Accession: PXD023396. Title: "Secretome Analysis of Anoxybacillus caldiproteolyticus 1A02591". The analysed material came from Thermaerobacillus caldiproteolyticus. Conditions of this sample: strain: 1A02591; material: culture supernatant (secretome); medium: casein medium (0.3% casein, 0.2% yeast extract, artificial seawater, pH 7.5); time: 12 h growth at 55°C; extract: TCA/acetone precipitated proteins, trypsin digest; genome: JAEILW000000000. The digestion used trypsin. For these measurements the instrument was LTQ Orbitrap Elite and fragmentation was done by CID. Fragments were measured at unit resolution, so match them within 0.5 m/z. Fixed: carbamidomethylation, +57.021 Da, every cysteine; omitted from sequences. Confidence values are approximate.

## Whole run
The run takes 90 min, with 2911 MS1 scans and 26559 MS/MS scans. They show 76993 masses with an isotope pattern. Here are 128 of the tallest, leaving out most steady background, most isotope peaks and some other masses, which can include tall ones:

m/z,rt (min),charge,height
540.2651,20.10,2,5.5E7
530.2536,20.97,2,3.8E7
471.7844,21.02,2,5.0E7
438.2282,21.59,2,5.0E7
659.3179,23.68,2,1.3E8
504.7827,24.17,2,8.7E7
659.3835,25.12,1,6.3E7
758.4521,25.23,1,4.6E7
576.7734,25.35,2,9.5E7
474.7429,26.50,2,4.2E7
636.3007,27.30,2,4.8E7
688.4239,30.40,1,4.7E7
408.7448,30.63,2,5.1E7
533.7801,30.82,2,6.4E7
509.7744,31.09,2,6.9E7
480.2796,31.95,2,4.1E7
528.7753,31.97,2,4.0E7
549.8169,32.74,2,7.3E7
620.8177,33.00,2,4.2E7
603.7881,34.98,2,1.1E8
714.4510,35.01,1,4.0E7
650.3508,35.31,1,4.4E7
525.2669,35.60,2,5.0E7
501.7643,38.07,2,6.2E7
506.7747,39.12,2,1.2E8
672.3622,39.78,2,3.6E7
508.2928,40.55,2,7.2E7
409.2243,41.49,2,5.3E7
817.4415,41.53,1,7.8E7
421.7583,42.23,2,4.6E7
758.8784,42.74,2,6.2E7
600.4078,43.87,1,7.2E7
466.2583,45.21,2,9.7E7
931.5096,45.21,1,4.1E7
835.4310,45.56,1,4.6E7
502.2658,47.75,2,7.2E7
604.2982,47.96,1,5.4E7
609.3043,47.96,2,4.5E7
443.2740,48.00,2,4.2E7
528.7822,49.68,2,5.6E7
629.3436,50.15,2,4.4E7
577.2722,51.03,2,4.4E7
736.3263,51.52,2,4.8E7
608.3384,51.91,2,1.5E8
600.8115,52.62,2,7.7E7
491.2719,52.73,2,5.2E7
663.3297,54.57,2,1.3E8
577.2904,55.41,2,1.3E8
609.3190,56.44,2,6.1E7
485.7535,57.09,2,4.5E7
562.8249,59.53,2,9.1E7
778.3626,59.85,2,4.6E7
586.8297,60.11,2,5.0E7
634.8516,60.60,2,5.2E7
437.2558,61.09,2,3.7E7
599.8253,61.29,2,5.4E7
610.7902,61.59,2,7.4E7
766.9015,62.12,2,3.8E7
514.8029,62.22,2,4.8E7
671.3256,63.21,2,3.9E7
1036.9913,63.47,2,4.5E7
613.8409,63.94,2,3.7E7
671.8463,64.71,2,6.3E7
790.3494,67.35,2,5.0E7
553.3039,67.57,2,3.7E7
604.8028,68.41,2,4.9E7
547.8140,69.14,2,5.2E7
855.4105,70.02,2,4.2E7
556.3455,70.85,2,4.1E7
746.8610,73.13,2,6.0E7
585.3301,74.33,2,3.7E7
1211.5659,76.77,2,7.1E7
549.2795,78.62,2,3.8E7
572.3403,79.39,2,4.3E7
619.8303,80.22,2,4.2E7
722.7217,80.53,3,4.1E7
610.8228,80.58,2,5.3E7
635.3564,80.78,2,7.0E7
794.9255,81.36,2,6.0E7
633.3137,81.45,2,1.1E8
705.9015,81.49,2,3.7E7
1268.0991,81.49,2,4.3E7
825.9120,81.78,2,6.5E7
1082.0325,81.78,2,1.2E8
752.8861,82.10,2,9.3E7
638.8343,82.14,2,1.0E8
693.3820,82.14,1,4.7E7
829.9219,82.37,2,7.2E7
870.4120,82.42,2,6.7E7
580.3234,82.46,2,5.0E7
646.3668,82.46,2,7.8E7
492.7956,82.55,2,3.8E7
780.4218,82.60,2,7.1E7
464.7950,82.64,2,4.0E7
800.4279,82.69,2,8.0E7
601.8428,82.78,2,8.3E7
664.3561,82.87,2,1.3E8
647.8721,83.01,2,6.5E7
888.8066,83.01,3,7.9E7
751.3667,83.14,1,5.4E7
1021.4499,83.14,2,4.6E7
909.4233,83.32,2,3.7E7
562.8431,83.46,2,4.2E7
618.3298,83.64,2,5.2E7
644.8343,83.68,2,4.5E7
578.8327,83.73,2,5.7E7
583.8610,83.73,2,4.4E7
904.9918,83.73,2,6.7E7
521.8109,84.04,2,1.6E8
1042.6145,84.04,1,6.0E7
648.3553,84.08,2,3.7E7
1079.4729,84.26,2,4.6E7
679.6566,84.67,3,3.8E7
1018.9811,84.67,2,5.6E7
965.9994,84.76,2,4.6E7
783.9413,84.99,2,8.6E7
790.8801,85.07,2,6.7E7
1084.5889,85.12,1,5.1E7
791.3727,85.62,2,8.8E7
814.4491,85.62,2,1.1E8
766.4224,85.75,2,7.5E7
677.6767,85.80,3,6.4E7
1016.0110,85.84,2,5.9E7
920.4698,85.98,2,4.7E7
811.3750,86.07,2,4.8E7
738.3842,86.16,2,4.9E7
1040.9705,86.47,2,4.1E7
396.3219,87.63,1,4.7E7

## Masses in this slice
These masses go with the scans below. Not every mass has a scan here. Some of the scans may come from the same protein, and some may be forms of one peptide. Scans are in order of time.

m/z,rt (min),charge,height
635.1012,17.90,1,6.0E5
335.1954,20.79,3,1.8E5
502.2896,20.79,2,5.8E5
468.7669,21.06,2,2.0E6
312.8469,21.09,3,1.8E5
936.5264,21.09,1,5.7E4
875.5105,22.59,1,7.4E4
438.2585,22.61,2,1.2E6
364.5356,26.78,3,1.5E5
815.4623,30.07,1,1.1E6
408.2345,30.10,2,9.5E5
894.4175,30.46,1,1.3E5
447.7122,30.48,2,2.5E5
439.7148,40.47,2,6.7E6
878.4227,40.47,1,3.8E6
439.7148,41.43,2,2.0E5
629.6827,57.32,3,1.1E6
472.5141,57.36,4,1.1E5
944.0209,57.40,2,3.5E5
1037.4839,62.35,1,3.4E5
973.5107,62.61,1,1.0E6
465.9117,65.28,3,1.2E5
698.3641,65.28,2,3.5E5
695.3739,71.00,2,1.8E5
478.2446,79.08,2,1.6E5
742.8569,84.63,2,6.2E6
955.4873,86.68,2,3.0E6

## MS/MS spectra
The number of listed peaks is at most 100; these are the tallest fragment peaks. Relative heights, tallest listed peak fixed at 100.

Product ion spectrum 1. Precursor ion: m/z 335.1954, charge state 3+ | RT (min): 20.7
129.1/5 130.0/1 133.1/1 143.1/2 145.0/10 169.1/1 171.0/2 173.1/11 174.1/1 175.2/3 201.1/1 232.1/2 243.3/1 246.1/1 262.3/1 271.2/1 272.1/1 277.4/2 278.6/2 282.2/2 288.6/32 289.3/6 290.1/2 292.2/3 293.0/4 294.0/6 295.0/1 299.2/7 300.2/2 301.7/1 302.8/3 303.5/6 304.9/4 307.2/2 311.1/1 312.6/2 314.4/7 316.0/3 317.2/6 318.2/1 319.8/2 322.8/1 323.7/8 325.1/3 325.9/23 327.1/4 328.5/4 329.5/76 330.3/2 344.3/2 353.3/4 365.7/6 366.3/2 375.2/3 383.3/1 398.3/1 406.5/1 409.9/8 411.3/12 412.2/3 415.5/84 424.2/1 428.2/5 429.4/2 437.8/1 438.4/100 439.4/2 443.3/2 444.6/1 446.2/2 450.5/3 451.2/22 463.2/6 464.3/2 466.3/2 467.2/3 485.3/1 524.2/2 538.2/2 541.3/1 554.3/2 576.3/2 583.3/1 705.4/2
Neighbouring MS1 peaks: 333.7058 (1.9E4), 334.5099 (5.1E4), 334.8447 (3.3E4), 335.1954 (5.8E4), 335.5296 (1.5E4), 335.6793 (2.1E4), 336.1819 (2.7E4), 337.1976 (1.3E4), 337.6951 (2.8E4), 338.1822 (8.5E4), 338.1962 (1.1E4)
Labelled peaks: 175.2 [y1], 463.2 [y3], 288.6 [y4++], 353.3 [y5++], 409.9 [y6++], 438.4 [y7++], 299.2 [b3], 428.2 [b4], 415.5 [b7++], 411.3 [b4-NH3], 329.5 [precursor-H2O+++], 412.2 [b4-NH3 isotope], 464.3 [y3 isotope]
Matches:
- KGIEICKR - 99%

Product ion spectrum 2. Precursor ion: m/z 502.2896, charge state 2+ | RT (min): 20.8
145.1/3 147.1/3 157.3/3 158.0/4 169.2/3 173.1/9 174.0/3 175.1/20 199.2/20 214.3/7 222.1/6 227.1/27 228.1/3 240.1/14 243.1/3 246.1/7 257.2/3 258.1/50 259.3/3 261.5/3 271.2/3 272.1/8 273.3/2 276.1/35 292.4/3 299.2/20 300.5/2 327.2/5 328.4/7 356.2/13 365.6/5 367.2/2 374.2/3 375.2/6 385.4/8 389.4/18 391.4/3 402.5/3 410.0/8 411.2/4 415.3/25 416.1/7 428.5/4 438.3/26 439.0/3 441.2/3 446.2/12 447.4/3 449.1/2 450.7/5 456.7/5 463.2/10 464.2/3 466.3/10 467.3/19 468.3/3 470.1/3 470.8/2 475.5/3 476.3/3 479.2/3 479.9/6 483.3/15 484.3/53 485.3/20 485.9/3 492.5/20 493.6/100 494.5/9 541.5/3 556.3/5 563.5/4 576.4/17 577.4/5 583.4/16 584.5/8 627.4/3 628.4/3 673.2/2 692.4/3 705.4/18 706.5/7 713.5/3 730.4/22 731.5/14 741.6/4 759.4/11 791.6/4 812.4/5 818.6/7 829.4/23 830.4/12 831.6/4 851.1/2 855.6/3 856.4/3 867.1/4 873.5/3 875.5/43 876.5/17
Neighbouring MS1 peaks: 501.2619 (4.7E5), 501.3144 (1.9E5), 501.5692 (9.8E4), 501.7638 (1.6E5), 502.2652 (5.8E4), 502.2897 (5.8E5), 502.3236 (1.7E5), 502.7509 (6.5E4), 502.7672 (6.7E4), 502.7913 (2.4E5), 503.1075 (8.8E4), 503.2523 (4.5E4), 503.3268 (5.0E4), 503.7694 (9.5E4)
Same neutral mass as scan 1, at another charge and at about the same time. Shared peaks include that scan's b3, b7++, y1, y3 and y7++.
Labelled peaks: 175.1 [y1], 463.2 [y3], 576.4 [y4], 705.4 [y5], 875.5 [y7], 438.3 [y7++], 299.2 [b3], 829.4 [b7], 415.3 [b7++], 446.2 [y3-NH3], 812.4 [b7-NH3], 271.2 [a3], 493.6 [precursor-H2O++], 464.2 [y3 isotope], 577.4 [y4 isotope], 706.5 [y5 isotope], 830.4 [b7 isotope], 876.5 [y7 isotope]
Matches:
- KGIEICKR - 95%

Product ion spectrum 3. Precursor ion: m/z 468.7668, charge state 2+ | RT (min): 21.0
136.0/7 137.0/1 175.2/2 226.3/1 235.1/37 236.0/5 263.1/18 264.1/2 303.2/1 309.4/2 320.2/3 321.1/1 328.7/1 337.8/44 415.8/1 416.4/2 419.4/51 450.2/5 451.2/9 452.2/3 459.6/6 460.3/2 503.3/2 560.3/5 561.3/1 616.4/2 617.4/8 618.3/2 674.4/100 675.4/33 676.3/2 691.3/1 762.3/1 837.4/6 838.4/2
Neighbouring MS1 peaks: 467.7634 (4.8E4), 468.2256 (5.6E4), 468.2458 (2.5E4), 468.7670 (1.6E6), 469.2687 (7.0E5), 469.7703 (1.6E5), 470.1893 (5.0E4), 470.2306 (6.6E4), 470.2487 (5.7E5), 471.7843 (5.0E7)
Labelled peaks: 303.2 [y2], 416.4 [y3], 560.3 [y5], 617.4 [y6], 309.4 [y6++], 674.4 [y7], 337.8 [y7++], 837.4 [y8], 419.4 [y8++], 263.1 [b2], 320.2 [b3], 235.1 [a2], 136.0 [Imm-Y], 561.3 [y5 isotope], 618.3 [y6 isotope], 675.4 [y7 isotope], 838.4 [y8 isotope]
Matches:
- VYGGGSIKR - 99%

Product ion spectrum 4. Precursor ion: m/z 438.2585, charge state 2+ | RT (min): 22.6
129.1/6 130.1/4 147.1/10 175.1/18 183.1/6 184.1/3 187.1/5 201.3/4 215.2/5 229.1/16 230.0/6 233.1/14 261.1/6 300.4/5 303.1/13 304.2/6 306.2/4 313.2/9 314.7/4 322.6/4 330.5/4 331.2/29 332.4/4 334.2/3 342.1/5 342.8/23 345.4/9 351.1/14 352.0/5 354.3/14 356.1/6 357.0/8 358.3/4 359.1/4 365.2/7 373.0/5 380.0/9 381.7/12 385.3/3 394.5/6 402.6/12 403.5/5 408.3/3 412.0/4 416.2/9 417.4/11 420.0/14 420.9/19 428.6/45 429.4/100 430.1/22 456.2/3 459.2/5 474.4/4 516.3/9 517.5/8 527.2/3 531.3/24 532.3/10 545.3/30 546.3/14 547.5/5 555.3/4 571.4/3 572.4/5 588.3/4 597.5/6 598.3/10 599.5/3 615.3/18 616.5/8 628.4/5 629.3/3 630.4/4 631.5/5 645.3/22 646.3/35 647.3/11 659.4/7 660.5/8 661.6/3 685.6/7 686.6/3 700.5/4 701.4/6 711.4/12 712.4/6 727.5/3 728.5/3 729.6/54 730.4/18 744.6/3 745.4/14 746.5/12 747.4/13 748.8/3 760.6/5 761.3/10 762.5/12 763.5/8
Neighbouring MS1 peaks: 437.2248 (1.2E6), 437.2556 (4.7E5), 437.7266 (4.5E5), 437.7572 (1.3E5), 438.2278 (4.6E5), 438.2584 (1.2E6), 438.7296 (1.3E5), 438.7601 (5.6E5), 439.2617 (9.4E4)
Labelled peaks: 147.1 [y1], 345.4 [y3], 459.2 [y4], 615.3 [y5], 762.5 [y6], 381.7 [y6++], 261.1 [b2], 417.4 [b3], 531.3 [b4], 628.4 [b5], 729.6 [b6], 598.3 [y5-NH3], 745.4 [y6-NH3], 711.4 [b6-H2O], 233.1 [a2], 429.4 [precursor-H2O++], 532.3 [b4 isotope], 599.5 [y5-NH3 isotope], 616.5 [y5 isotope], 730.4 [b6 isotope]
Matches:
- IFRNPTK - 98%

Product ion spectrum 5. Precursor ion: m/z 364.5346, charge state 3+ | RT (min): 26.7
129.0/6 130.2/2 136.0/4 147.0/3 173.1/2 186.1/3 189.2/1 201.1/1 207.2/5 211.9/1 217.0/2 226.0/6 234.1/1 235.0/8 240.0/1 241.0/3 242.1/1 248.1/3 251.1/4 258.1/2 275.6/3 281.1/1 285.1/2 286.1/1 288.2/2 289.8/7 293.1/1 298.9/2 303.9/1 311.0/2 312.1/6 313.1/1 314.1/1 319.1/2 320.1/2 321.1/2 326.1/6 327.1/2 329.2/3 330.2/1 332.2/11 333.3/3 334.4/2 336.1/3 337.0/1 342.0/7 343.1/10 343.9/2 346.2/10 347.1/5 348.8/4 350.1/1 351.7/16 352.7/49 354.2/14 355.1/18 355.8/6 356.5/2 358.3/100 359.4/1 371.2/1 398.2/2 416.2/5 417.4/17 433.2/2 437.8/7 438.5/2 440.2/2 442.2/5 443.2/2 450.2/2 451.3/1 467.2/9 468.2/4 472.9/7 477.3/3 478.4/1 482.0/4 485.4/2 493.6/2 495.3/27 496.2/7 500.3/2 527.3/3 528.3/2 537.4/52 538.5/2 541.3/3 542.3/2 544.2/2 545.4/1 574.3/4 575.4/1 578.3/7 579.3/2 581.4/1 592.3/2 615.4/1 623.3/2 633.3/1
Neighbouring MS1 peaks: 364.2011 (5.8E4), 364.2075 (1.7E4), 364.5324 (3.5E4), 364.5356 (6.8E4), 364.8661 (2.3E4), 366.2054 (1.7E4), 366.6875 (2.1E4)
Labelled peaks: 332.2 [y3], 495.3 [y4], 417.4 [y7++], 354.2 [b3-NH3], 343.1 [a3], 358.3 [precursor-H2O+++], 136.0 [Imm-Y], 496.2 [y4 isotope]
Matches:
- QELPQYGKK via the M+1 peak - 99%

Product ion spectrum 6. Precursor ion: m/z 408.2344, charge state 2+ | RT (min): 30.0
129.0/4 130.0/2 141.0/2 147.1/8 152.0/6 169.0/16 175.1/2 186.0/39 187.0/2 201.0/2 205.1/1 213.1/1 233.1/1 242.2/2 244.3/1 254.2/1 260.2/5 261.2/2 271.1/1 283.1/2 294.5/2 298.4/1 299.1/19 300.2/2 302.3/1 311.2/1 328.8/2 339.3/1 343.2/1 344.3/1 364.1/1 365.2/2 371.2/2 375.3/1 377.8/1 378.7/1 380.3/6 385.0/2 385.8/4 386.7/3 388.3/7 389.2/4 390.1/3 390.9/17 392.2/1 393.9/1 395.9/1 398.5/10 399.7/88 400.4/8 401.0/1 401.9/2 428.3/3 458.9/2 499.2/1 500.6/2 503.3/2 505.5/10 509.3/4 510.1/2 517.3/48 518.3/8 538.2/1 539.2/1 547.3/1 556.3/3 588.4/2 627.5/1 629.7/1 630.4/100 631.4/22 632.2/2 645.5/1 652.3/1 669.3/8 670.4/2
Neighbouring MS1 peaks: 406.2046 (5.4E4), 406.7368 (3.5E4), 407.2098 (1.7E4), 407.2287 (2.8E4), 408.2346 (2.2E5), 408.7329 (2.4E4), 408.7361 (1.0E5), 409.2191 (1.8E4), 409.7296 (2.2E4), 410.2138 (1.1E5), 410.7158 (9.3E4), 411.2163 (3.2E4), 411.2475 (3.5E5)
Labelled peaks: 147.1 [y1], 260.2 [y2], 388.3 [y3], 517.3 [y4], 630.4 [y5], 186.0 [b2], 299.1 [b3], 428.3 [b4], 556.3 [b5], 669.3 [b6], 129.0 [y1-H2O], 169.0 [b2-NH3], 399.7 [precursor-H2O++], 518.3 [y4 isotope], 631.4 [y5 isotope], 670.4 [b6 isotope]
Matches:
- GQIEQLK - 99%

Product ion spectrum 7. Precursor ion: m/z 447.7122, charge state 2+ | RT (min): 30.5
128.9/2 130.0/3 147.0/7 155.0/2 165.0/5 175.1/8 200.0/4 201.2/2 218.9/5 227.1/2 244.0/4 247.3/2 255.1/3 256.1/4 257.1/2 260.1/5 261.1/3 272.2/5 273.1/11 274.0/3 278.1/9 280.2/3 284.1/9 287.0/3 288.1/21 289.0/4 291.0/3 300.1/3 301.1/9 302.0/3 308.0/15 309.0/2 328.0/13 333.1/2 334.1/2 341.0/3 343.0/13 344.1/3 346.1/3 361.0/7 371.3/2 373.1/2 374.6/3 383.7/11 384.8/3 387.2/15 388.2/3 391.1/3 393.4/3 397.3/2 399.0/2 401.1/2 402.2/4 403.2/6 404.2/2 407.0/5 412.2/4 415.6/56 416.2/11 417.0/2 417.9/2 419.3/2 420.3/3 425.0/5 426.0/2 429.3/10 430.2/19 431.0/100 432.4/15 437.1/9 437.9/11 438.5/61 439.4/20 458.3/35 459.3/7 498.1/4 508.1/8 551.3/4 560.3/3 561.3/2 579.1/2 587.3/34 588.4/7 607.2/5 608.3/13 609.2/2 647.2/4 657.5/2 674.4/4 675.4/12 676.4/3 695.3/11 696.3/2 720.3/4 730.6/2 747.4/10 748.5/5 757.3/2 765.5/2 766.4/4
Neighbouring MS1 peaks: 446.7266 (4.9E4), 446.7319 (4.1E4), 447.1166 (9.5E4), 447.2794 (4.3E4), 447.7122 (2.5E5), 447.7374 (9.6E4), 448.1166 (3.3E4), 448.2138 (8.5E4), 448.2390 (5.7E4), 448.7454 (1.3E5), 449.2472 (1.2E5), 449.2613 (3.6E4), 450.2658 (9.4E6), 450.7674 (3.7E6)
Labelled peaks: 175.1 [y1], 288.1 [y2], 387.2 [y3], 458.3 [y4], 587.3 [y5], 747.4 [y6], 308.0 [b2], 437.1 [b3], 508.1 [b4], 607.2 [b5], 720.3 [b6], 438.5 [precursor-H2O++], 388.2 [y3 isotope], 459.3 [y4 isotope], 588.4 [y5 isotope], 748.5 [y6 isotope]
Matches:
- M(ox)CEAVLR - 99%

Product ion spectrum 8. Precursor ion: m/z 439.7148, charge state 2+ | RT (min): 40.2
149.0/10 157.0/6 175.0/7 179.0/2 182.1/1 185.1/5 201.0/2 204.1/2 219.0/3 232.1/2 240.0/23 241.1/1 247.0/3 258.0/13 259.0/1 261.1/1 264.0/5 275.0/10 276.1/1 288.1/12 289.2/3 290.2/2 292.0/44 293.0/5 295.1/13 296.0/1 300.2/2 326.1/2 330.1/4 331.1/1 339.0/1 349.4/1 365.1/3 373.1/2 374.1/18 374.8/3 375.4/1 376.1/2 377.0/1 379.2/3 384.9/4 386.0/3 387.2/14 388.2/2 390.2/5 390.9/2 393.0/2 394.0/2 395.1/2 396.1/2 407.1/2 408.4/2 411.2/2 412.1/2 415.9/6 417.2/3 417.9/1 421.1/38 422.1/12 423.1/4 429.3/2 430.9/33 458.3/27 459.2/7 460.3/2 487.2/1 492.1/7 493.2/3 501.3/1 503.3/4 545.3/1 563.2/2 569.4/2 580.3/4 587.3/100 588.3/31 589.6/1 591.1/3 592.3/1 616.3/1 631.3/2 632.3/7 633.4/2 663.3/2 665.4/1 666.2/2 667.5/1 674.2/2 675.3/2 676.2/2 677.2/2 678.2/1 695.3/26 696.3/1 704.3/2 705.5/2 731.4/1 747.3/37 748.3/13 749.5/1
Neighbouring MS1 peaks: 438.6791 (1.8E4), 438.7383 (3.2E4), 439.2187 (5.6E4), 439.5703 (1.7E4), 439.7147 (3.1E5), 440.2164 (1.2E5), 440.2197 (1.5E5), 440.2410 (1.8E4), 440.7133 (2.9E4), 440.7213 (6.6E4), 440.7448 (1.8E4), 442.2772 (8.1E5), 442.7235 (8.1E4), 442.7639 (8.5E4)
Relative to scan 7, this peptide measures about 15.99 Da lighter. The peaks in common include scan 7's y1, y2, y3, y4, y5 and y6. Moved by the same mass: that scan's b2 to 292.0, b3 to 421.1, b4 to 492.1, b5 to 591.1, b6 to 704.3.
Labelled peaks: 175.0 [y1], 288.1 [y2], 387.2 [y3], 458.3 [y4], 587.3 [y5], 747.3 [y6], 374.1 [y6++], 292.0 [b2], 421.1 [b3], 492.1 [b4], 591.1 [b5], 704.3 [b6], 157.0 [y1-H2O], 275.0 [b2-NH3], 264.0 [a2], 430.9 [precursor-H2O++], 388.2 [y3 isotope], 422.1 [b3 isotope], 459.2 [y4 isotope], 493.2 [b4 isotope], 588.3 [y5 isotope], 592.3 [b5 isotope], 748.3 [y6 isotope]
Matches:
- MCEAVLR - 99%

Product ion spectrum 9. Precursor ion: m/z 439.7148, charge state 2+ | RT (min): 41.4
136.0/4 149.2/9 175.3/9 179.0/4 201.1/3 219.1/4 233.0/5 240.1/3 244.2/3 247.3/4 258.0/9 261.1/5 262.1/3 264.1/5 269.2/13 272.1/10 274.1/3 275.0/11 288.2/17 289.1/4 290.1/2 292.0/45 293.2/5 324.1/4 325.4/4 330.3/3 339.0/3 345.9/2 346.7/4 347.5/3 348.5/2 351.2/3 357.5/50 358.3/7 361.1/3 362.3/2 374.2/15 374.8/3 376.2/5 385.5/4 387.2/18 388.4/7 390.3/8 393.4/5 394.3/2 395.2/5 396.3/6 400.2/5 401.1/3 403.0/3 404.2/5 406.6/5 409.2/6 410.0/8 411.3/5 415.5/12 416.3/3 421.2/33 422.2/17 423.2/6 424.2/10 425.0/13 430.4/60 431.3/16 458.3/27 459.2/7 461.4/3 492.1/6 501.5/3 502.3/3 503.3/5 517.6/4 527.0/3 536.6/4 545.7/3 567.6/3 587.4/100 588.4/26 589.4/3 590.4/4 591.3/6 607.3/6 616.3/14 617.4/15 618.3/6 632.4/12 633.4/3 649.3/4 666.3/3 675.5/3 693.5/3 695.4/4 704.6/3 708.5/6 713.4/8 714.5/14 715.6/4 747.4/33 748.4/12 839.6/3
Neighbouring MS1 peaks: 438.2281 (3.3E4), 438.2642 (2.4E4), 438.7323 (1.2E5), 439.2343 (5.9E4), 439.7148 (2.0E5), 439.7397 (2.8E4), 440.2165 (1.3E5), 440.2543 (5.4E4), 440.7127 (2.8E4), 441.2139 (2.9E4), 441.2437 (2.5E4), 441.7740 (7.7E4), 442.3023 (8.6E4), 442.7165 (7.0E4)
Same precursor as scan 8. The peaks in common include scan 8's b5, y1, y2, y3, y4, y5, y6 and y6++.
Labelled peaks: 175.3 [y1], 288.2 [y2], 387.2 [y3], 458.3 [y4], 587.4 [y5], 747.4 [y6], 374.2 [y6++], 292.0 [b2], 421.2 [b3], 492.1 [b4], 591.3 [b5], 274.1 [b2-H2O], 275.0 [b2-NH3], 264.1 [a2], 430.4 [precursor-H2O++], 388.4 [y3 isotope], 459.2 [y4 isotope], 588.4 [y5 isotope], 748.4 [y6 isotope]
Matches:
- MCEAVLR - 99%

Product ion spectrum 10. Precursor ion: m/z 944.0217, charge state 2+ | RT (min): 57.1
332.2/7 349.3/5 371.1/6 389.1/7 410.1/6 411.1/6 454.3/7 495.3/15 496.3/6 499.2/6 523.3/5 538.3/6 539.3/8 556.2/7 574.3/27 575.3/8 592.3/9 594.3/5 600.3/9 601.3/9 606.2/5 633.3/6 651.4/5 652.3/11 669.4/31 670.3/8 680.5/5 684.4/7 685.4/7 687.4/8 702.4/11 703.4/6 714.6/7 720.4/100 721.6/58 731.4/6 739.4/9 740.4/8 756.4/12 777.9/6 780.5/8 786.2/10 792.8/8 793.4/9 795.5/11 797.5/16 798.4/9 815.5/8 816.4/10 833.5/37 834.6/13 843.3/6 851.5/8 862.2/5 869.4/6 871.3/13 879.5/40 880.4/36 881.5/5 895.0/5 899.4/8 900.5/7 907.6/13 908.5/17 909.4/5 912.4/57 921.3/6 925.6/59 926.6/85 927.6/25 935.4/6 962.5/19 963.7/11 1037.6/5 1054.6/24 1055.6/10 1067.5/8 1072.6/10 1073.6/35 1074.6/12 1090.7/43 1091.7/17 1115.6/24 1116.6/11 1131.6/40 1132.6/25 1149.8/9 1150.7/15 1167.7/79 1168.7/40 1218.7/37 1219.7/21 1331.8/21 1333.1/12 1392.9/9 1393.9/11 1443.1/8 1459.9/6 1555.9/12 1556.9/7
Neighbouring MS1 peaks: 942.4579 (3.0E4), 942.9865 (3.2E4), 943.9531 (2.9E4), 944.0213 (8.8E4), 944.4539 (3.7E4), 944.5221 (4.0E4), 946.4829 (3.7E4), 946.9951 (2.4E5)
Relative to scan 6, this peptide measures about 1071.57 Da heavier. Recurring here: scan 6's b5 and b6. Moved by the same mass: scan 6's y1 to 1218.7 (y10 here), y2 to 1331.8 (y11 here), y3 to 1459.9 (y12 here).
Labelled peaks: 332.2 [y3], 495.3 [y4], 720.4 [y6], 833.5 [y7], 962.5 [y8], 1090.7 [y9], 1218.7 [y10], 1331.8 [y11], 1459.9 [y12], 851.5 [y14++], 556.2 [b5], 669.4 [b6], 797.5 [b7], 925.6 [b8], 1054.6 [b9], 1167.7 [b10], 1392.9 [b12], 1555.9 [b13], 702.4 [y6-H2O], 815.5 [y7-H2O], 816.4 [y7-NH3], 1072.6 [y9-H2O], 1073.6 [y9-NH3], 411.1 [b4-NH3], 538.3 [b5-H2O], 539.3 [b5-NH3], 651.4 [b6-H2O], 652.3 [b6-NH3], 780.5 [b7-NH3], 907.6 [b8-H2O], 908.5 [b8-NH3], 1037.6 [b9-NH3], 1150.7 [b10-NH3], 496.3 [y4 isotope], 670.3 [b6 isotope], 798.4 [b7 isotope], 834.6 [y7 isotope], 909.4 [b8-NH3 isotope], 963.7 [y8 isotope], 1055.6 [b9 isotope], 1074.6 [y9-NH3 isotope], 1091.7 [y9 isotope], 1168.7 [b10 isotope], 1219.7 [y10 isotope], 1556.9 [b13 isotope]
Matches:
- GQIEQLKQELPQYGKK - 98%

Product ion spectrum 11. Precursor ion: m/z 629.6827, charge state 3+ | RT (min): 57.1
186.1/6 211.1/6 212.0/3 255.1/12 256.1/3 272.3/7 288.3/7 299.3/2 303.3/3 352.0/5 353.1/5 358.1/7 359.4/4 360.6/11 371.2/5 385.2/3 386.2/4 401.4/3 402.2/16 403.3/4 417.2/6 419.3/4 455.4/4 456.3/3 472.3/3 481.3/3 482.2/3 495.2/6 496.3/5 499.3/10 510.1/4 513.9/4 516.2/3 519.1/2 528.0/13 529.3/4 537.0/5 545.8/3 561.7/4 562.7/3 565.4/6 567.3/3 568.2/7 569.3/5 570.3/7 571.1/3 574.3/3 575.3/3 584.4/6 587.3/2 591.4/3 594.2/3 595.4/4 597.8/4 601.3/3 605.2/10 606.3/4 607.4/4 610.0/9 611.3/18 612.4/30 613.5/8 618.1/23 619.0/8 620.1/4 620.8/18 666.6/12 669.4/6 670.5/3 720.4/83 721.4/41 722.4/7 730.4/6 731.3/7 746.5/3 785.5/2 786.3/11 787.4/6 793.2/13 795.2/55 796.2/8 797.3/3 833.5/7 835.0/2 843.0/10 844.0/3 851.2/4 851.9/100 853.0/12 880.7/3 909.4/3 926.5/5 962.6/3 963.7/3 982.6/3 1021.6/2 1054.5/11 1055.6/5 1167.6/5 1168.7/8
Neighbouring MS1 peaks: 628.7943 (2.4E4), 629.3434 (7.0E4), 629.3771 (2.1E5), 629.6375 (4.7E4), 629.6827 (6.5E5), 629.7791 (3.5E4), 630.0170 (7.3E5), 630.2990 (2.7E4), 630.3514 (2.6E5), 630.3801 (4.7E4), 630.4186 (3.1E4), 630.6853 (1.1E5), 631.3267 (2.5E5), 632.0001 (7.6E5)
The same neutral mass as scan 10, in a different charge state and at about the same time. The peaks in common include that scan's b6, b9, b10, y4, y6, y7, y8 and y14++.
Labelled peaks: 495.2 [y4], 720.4 [y6], 360.6 [y6++], 833.5 [y7], 962.6 [y8], 610.0 [y10++], 666.6 [y11++], 795.2 [y13++], 851.9 [y14++], 186.1 [b2], 299.3 [b3], 669.4 [b6], 1054.5 [b9], 528.0 [b9++], 1167.6 [b10], 786.3 [y13-H2O++ or y13-NH3++], 843.0 [y14-NH3++ or y14-H2O++], 670.5 [b6 isotope], 721.4 [y6 isotope], 1055.6 [b9 isotope]
Matches:
- GQIEQLKQELPQYGKK - 99%

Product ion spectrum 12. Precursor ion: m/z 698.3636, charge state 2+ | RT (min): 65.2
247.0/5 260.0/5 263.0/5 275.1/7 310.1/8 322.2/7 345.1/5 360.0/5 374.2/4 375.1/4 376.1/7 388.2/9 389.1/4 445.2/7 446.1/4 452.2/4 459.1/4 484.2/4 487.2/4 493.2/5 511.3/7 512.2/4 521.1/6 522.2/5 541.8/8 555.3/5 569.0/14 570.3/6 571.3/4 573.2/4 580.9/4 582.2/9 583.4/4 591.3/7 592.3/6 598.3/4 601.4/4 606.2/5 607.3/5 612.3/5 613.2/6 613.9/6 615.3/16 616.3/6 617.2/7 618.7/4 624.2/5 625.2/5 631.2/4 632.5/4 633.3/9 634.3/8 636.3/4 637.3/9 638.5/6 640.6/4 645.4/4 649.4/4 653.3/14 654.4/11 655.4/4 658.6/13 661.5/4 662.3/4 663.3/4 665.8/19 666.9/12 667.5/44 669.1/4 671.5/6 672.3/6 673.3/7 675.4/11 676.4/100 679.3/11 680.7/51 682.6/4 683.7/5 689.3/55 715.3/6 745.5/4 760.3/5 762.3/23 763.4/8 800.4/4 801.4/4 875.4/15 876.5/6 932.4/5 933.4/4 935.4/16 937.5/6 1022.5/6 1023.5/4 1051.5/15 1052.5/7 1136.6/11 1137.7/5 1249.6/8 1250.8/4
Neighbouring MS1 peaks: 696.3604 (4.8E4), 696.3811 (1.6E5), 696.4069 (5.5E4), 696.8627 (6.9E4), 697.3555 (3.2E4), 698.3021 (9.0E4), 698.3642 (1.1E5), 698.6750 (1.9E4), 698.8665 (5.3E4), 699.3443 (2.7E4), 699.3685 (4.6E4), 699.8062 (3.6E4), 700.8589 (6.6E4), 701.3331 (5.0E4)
Relative to scan 4, this peptide measures about 520.21 Da heavier. Shared peaks include that scan's y3, y5 and y6. Shifted by that mass: that scan's b3 to 937.5 (b7 here), b4 to 1051.5 (b8 here), b6 to 1249.6 (b10 here).
Labelled peaks: 345.1 [y3], 615.3 [y5], 762.3 [y6], 875.4 [y7], 1022.5 [y8], 1136.6 [y9], 569.0 [y9++], 633.3 [y10++], 260.0 [b2], 374.2 [b3], 521.1 [b4], 634.3 [b5], 937.5 [b7], 1051.5 [b8], 1249.6 [b10], 598.3 [y5-NH3], 617.2 [b5-NH3], 493.2 [a4], 689.3 [precursor-H2O++], 876.5 [y7 isotope], 1052.5 [b8 isotope], 1137.7 [y9 isotope], 1250.8 [b10 isotope]
Matches:
- MQNFIFRNPTK - 99%

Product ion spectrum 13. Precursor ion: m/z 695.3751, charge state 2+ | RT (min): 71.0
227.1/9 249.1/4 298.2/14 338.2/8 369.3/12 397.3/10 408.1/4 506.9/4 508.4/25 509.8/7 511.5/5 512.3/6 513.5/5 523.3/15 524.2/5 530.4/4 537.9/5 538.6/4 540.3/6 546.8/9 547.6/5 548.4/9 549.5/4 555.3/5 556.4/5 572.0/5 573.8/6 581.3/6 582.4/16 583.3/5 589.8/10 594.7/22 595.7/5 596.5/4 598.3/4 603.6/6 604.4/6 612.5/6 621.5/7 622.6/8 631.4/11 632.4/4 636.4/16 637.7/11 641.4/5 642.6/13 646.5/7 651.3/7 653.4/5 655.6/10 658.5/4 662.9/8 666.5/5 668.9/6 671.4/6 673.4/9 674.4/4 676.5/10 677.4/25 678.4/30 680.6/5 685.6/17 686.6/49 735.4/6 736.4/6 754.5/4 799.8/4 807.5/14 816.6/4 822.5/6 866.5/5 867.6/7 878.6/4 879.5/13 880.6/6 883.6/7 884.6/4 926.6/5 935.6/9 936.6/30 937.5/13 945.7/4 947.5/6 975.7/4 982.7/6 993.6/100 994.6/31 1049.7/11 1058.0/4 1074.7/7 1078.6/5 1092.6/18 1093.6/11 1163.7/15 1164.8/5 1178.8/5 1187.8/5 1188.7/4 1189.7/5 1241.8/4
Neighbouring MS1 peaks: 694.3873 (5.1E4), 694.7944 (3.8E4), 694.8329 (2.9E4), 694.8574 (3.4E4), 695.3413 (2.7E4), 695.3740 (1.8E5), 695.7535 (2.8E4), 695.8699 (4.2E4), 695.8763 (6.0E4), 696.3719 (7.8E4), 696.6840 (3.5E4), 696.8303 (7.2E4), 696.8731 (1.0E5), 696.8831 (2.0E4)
Labelled peaks: 523.3 [y4], 636.4 [y5], 735.4 [y6], 822.5 [y7], 879.5 [y8], 936.6 [y9], 993.6 [y10], 1092.6 [y11], 546.8 [y11++], 1163.7 [y12], 582.4 [y12++], 227.1 [b2], 298.2 [b3], 397.3 [b4], 511.5 [b6], 754.5 [b9], 867.6 [b10], 982.7 [b11], 1074.7 [y11-H2O], 369.3 [a4], 686.6 [precursor-H2O++], 524.2 [y4 isotope], 880.6 [y8 isotope], 937.5 [y9 isotope], 994.6 [y10 isotope], 1093.6 [y11 isotope], 1164.8 [y12 isotope]
Matches:
- LLAVGGGSVIDCTK - 99%

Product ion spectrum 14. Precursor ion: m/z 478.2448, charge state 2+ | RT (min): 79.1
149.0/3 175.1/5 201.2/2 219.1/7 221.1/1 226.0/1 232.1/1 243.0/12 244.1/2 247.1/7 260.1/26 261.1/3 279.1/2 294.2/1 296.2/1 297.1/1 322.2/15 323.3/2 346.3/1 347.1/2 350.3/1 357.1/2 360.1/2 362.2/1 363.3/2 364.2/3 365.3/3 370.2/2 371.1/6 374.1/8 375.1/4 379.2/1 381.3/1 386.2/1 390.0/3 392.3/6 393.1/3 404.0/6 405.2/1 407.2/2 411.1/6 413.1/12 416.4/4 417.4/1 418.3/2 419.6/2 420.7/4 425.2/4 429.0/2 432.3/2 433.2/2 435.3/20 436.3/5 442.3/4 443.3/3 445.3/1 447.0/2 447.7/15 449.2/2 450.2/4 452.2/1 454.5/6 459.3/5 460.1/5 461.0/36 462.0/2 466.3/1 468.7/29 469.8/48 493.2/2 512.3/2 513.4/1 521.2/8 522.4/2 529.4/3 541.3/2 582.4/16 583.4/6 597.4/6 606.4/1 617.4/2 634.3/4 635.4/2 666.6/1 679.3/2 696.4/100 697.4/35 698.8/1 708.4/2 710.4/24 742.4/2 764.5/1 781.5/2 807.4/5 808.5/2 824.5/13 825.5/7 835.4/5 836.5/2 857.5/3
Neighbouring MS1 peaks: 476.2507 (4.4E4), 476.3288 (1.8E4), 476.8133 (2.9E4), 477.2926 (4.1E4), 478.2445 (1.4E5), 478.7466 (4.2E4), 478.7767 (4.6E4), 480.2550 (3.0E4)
Compared with scan 12, this peptide measures about 440.24 Da lighter. The peaks in common include scan 12's b2, b3, b4 and b5. Shifted by that mass: scan 12's y5 to 175.1 (y1 here), y6 to 322.2 (y2 here), y7 to 435.3 (y3 here), y8 to 582.4 (y4 here), y9 to 696.4 (y5 here).
Labelled peaks: 175.1 [y1], 322.2 [y2], 435.3 [y3], 582.4 [y4], 696.4 [y5], 824.5 [y6], 413.1 [y6++], 260.1 [b2], 374.1 [b3], 521.2 [b4], 634.3 [b5], 781.5 [b6], 418.3 [y3-NH3], 807.4 [y6-NH3], 243.0 [b2-NH3], 493.2 [a4], 436.3 [y3 isotope], 522.4 [b4 isotope], 583.4 [y4 isotope], 635.4 [b5 isotope], 697.4 [y5 isotope], 808.5 [y6-NH3 isotope], 825.5 [y6 isotope]
Matches:
- MQNFIFR - 99%

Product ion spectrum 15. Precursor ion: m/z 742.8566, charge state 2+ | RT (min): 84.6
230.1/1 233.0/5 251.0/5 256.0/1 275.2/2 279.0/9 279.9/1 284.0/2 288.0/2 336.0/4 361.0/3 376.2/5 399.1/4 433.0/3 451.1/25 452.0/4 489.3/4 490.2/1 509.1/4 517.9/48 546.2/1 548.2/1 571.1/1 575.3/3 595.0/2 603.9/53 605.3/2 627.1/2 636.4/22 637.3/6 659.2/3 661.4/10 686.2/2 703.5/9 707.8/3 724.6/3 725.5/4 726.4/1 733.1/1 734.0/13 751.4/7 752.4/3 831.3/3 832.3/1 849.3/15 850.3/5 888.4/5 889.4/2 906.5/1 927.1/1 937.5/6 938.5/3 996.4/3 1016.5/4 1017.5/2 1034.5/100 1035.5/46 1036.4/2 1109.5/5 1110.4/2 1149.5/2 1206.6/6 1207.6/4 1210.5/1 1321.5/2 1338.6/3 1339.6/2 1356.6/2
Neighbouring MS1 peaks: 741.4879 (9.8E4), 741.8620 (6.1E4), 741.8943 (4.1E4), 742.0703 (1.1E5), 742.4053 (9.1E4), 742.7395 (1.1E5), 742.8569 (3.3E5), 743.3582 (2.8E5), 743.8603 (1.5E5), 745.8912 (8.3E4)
Labelled peaks: 275.2 [y2], 376.2 [y3], 489.3 [y4], 636.4 [y5], 751.4 [y6], 937.5 [y7], 1034.5 [y8], 517.9 [y8++], 575.3 [y9++], 1206.6 [y10], 603.9 [y10++], 661.4 [y11++], 279.0 [b2], 336.0 [b3], 451.1 [b4], 548.2 [b5], 849.3 [b7], 996.4 [b8], 1109.5 [b9], 1210.5 [b10], 1338.6 [b11], 1016.5 [y8-H2O], 433.0 [b4-H2O], 831.3 [b7-H2O], 251.0 [a2], 734.0 [precursor-H2O++], 452.0 [b4 isotope], 490.2 [y4 isotope], 637.3 [y5 isotope], 752.4 [y6 isotope], 832.3 [b7-H2O isotope], 850.3 [b7 isotope], 938.5 [y7 isotope], 1035.5 [y8 isotope], 1110.4 [b9 isotope], 1207.6 [y10 isotope], 1339.6 [b11 isotope]
Matches:
- YDGDPWDFITKK - 99%

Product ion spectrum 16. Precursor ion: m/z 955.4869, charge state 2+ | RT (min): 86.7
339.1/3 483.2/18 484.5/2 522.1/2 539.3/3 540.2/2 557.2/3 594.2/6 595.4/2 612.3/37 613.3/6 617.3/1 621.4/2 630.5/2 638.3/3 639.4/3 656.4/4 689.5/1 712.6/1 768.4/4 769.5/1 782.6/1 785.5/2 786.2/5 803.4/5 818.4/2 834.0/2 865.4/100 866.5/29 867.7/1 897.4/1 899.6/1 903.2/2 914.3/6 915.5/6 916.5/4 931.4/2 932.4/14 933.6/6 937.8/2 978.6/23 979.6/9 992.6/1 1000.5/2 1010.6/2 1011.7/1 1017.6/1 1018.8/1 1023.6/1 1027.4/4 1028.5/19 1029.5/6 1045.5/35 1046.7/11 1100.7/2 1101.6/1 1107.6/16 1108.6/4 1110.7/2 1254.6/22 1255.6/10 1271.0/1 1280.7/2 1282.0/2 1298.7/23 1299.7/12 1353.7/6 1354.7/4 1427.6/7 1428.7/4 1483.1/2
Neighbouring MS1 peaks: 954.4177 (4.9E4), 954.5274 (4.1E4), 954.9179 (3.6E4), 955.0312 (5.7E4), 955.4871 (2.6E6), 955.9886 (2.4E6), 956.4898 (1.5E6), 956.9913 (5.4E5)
Labelled peaks: 483.2 [y4], 612.3 [y5], 768.4 [y7], 865.4 [y8], 978.6 [y9], 1107.6 [y10], 1254.6 [y11], 1353.7 [y12], 557.2 [b5], 656.4 [b6], 803.4 [b7], 932.4 [b8], 1045.5 [b9], 1298.7 [b12], 1427.6 [b13], 594.2 [y5-H2O], 339.1 [b3-H2O], 539.3 [b5-H2O], 638.3 [b6-H2O], 785.5 [b7-H2O], 786.2 [b7-NH3], 914.3 [b8-H2O], 1027.4 [b9-H2O], 1028.5 [b9-NH3], 595.4 [y5-H2O isotope], 613.3 [y5 isotope], 769.5 [y7 isotope], 866.5 [y8 isotope], 979.6 [y9 isotope], 1029.5 [b9-NH3 isotope], 1046.7 [b9 isotope], 1108.6 [y10 isotope], 1255.6 [y11 isotope], 1299.7 [b12 isotope], 1354.7 [y12 isotope], 1428.7 [b13 isotope]
Matches:
- ELNAEVFELPGVEPNPR - 99%

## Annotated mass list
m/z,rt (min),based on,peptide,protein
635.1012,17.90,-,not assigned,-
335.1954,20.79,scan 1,KGIEICKR,long-chain-alcohol dehydrogenase (A0A7W0C0N7)
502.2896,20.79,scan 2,KGIEICKR,long-chain-alcohol dehydrogenase (A0A7W0C0N7)
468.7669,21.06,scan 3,VYGGGSIKR,long-chain-alcohol dehydrogenase (A0A7W0C0N7)
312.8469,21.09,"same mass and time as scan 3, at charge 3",VYGGGSIKR,long-chain-alcohol dehydrogenase (A0A7W0C0N7)
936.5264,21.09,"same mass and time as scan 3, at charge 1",VYGGGSIKR,long-chain-alcohol dehydrogenase (A0A7W0C0N7)
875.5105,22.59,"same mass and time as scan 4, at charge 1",IFRNPTK,long-chain-alcohol dehydrogenase (A0A7W0C0N7)
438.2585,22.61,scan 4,IFRNPTK,long-chain-alcohol dehydrogenase (A0A7W0C0N7)
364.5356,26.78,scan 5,QELPQYGKK via the M+1 peak,long-chain-alcohol dehydrogenase (A0A7W0C0N7)
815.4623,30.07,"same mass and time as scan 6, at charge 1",GQIEQLK,long-chain-alcohol dehydrogenase (A0A7W0C0N7)
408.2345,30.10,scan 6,GQIEQLK,long-chain-alcohol dehydrogenase (A0A7W0C0N7)
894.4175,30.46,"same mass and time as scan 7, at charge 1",M(ox)CEAVLR,long-chain-alcohol dehydrogenase (A0A7W0C0N7)
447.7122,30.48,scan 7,M(ox)CEAVLR,long-chain-alcohol dehydrogenase (A0A7W0C0N7)
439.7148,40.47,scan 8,MCEAVLR,long-chain-alcohol dehydrogenase (A0A7W0C0N7)
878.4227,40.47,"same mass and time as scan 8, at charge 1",MCEAVLR,long-chain-alcohol dehydrogenase (A0A7W0C0N7)
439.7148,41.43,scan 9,MCEAVLR,long-chain-alcohol dehydrogenase (A0A7W0C0N7)
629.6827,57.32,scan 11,GQIEQLKQELPQYGKK,long-chain-alcohol dehydrogenase (A0A7W0C0N7)
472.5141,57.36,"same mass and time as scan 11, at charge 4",GQIEQLKQELPQYGKK,long-chain-alcohol dehydrogenase (A0A7W0C0N7)
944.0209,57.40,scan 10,GQIEQLKQELPQYGKK,long-chain-alcohol dehydrogenase (A0A7W0C0N7)
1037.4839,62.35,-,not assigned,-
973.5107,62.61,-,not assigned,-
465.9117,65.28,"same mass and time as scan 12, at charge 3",MQNFIFRNPTK,long-chain-alcohol dehydrogenase (A0A7W0C0N7)
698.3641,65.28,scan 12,MQNFIFRNPTK,long-chain-alcohol dehydrogenase (A0A7W0C0N7)
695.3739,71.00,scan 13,LLAVGGGSVIDCTK,long-chain-alcohol dehydrogenase (A0A7W0C0N7)
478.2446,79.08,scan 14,MQNFIFR,long-chain-alcohol dehydrogenase (A0A7W0C0N7)
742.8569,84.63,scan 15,YDGDPWDFITKK,long-chain-alcohol dehydrogenase (A0A7W0C0N7)
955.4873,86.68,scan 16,ELNAEVFELPGVEPNPR,long-chain-alcohol dehydrogenase (A0A7W0C0N7)

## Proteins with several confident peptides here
- Scans 1, 2, 3, 4, 5, 6, 7, 8, 9, 10, 11, 12, 13, 14, 15 and 16: 12 peptides of long-chain-alcohol dehydrogenase (HNR31_002379, A0A7W0C0N7, Thermaerobacillus caldiproteolyticus). These scans cover residues 1-11, 17-32, 36-44, 57-73, 79-86, 92-105, 113-124 and 216-222 of its 387 residues.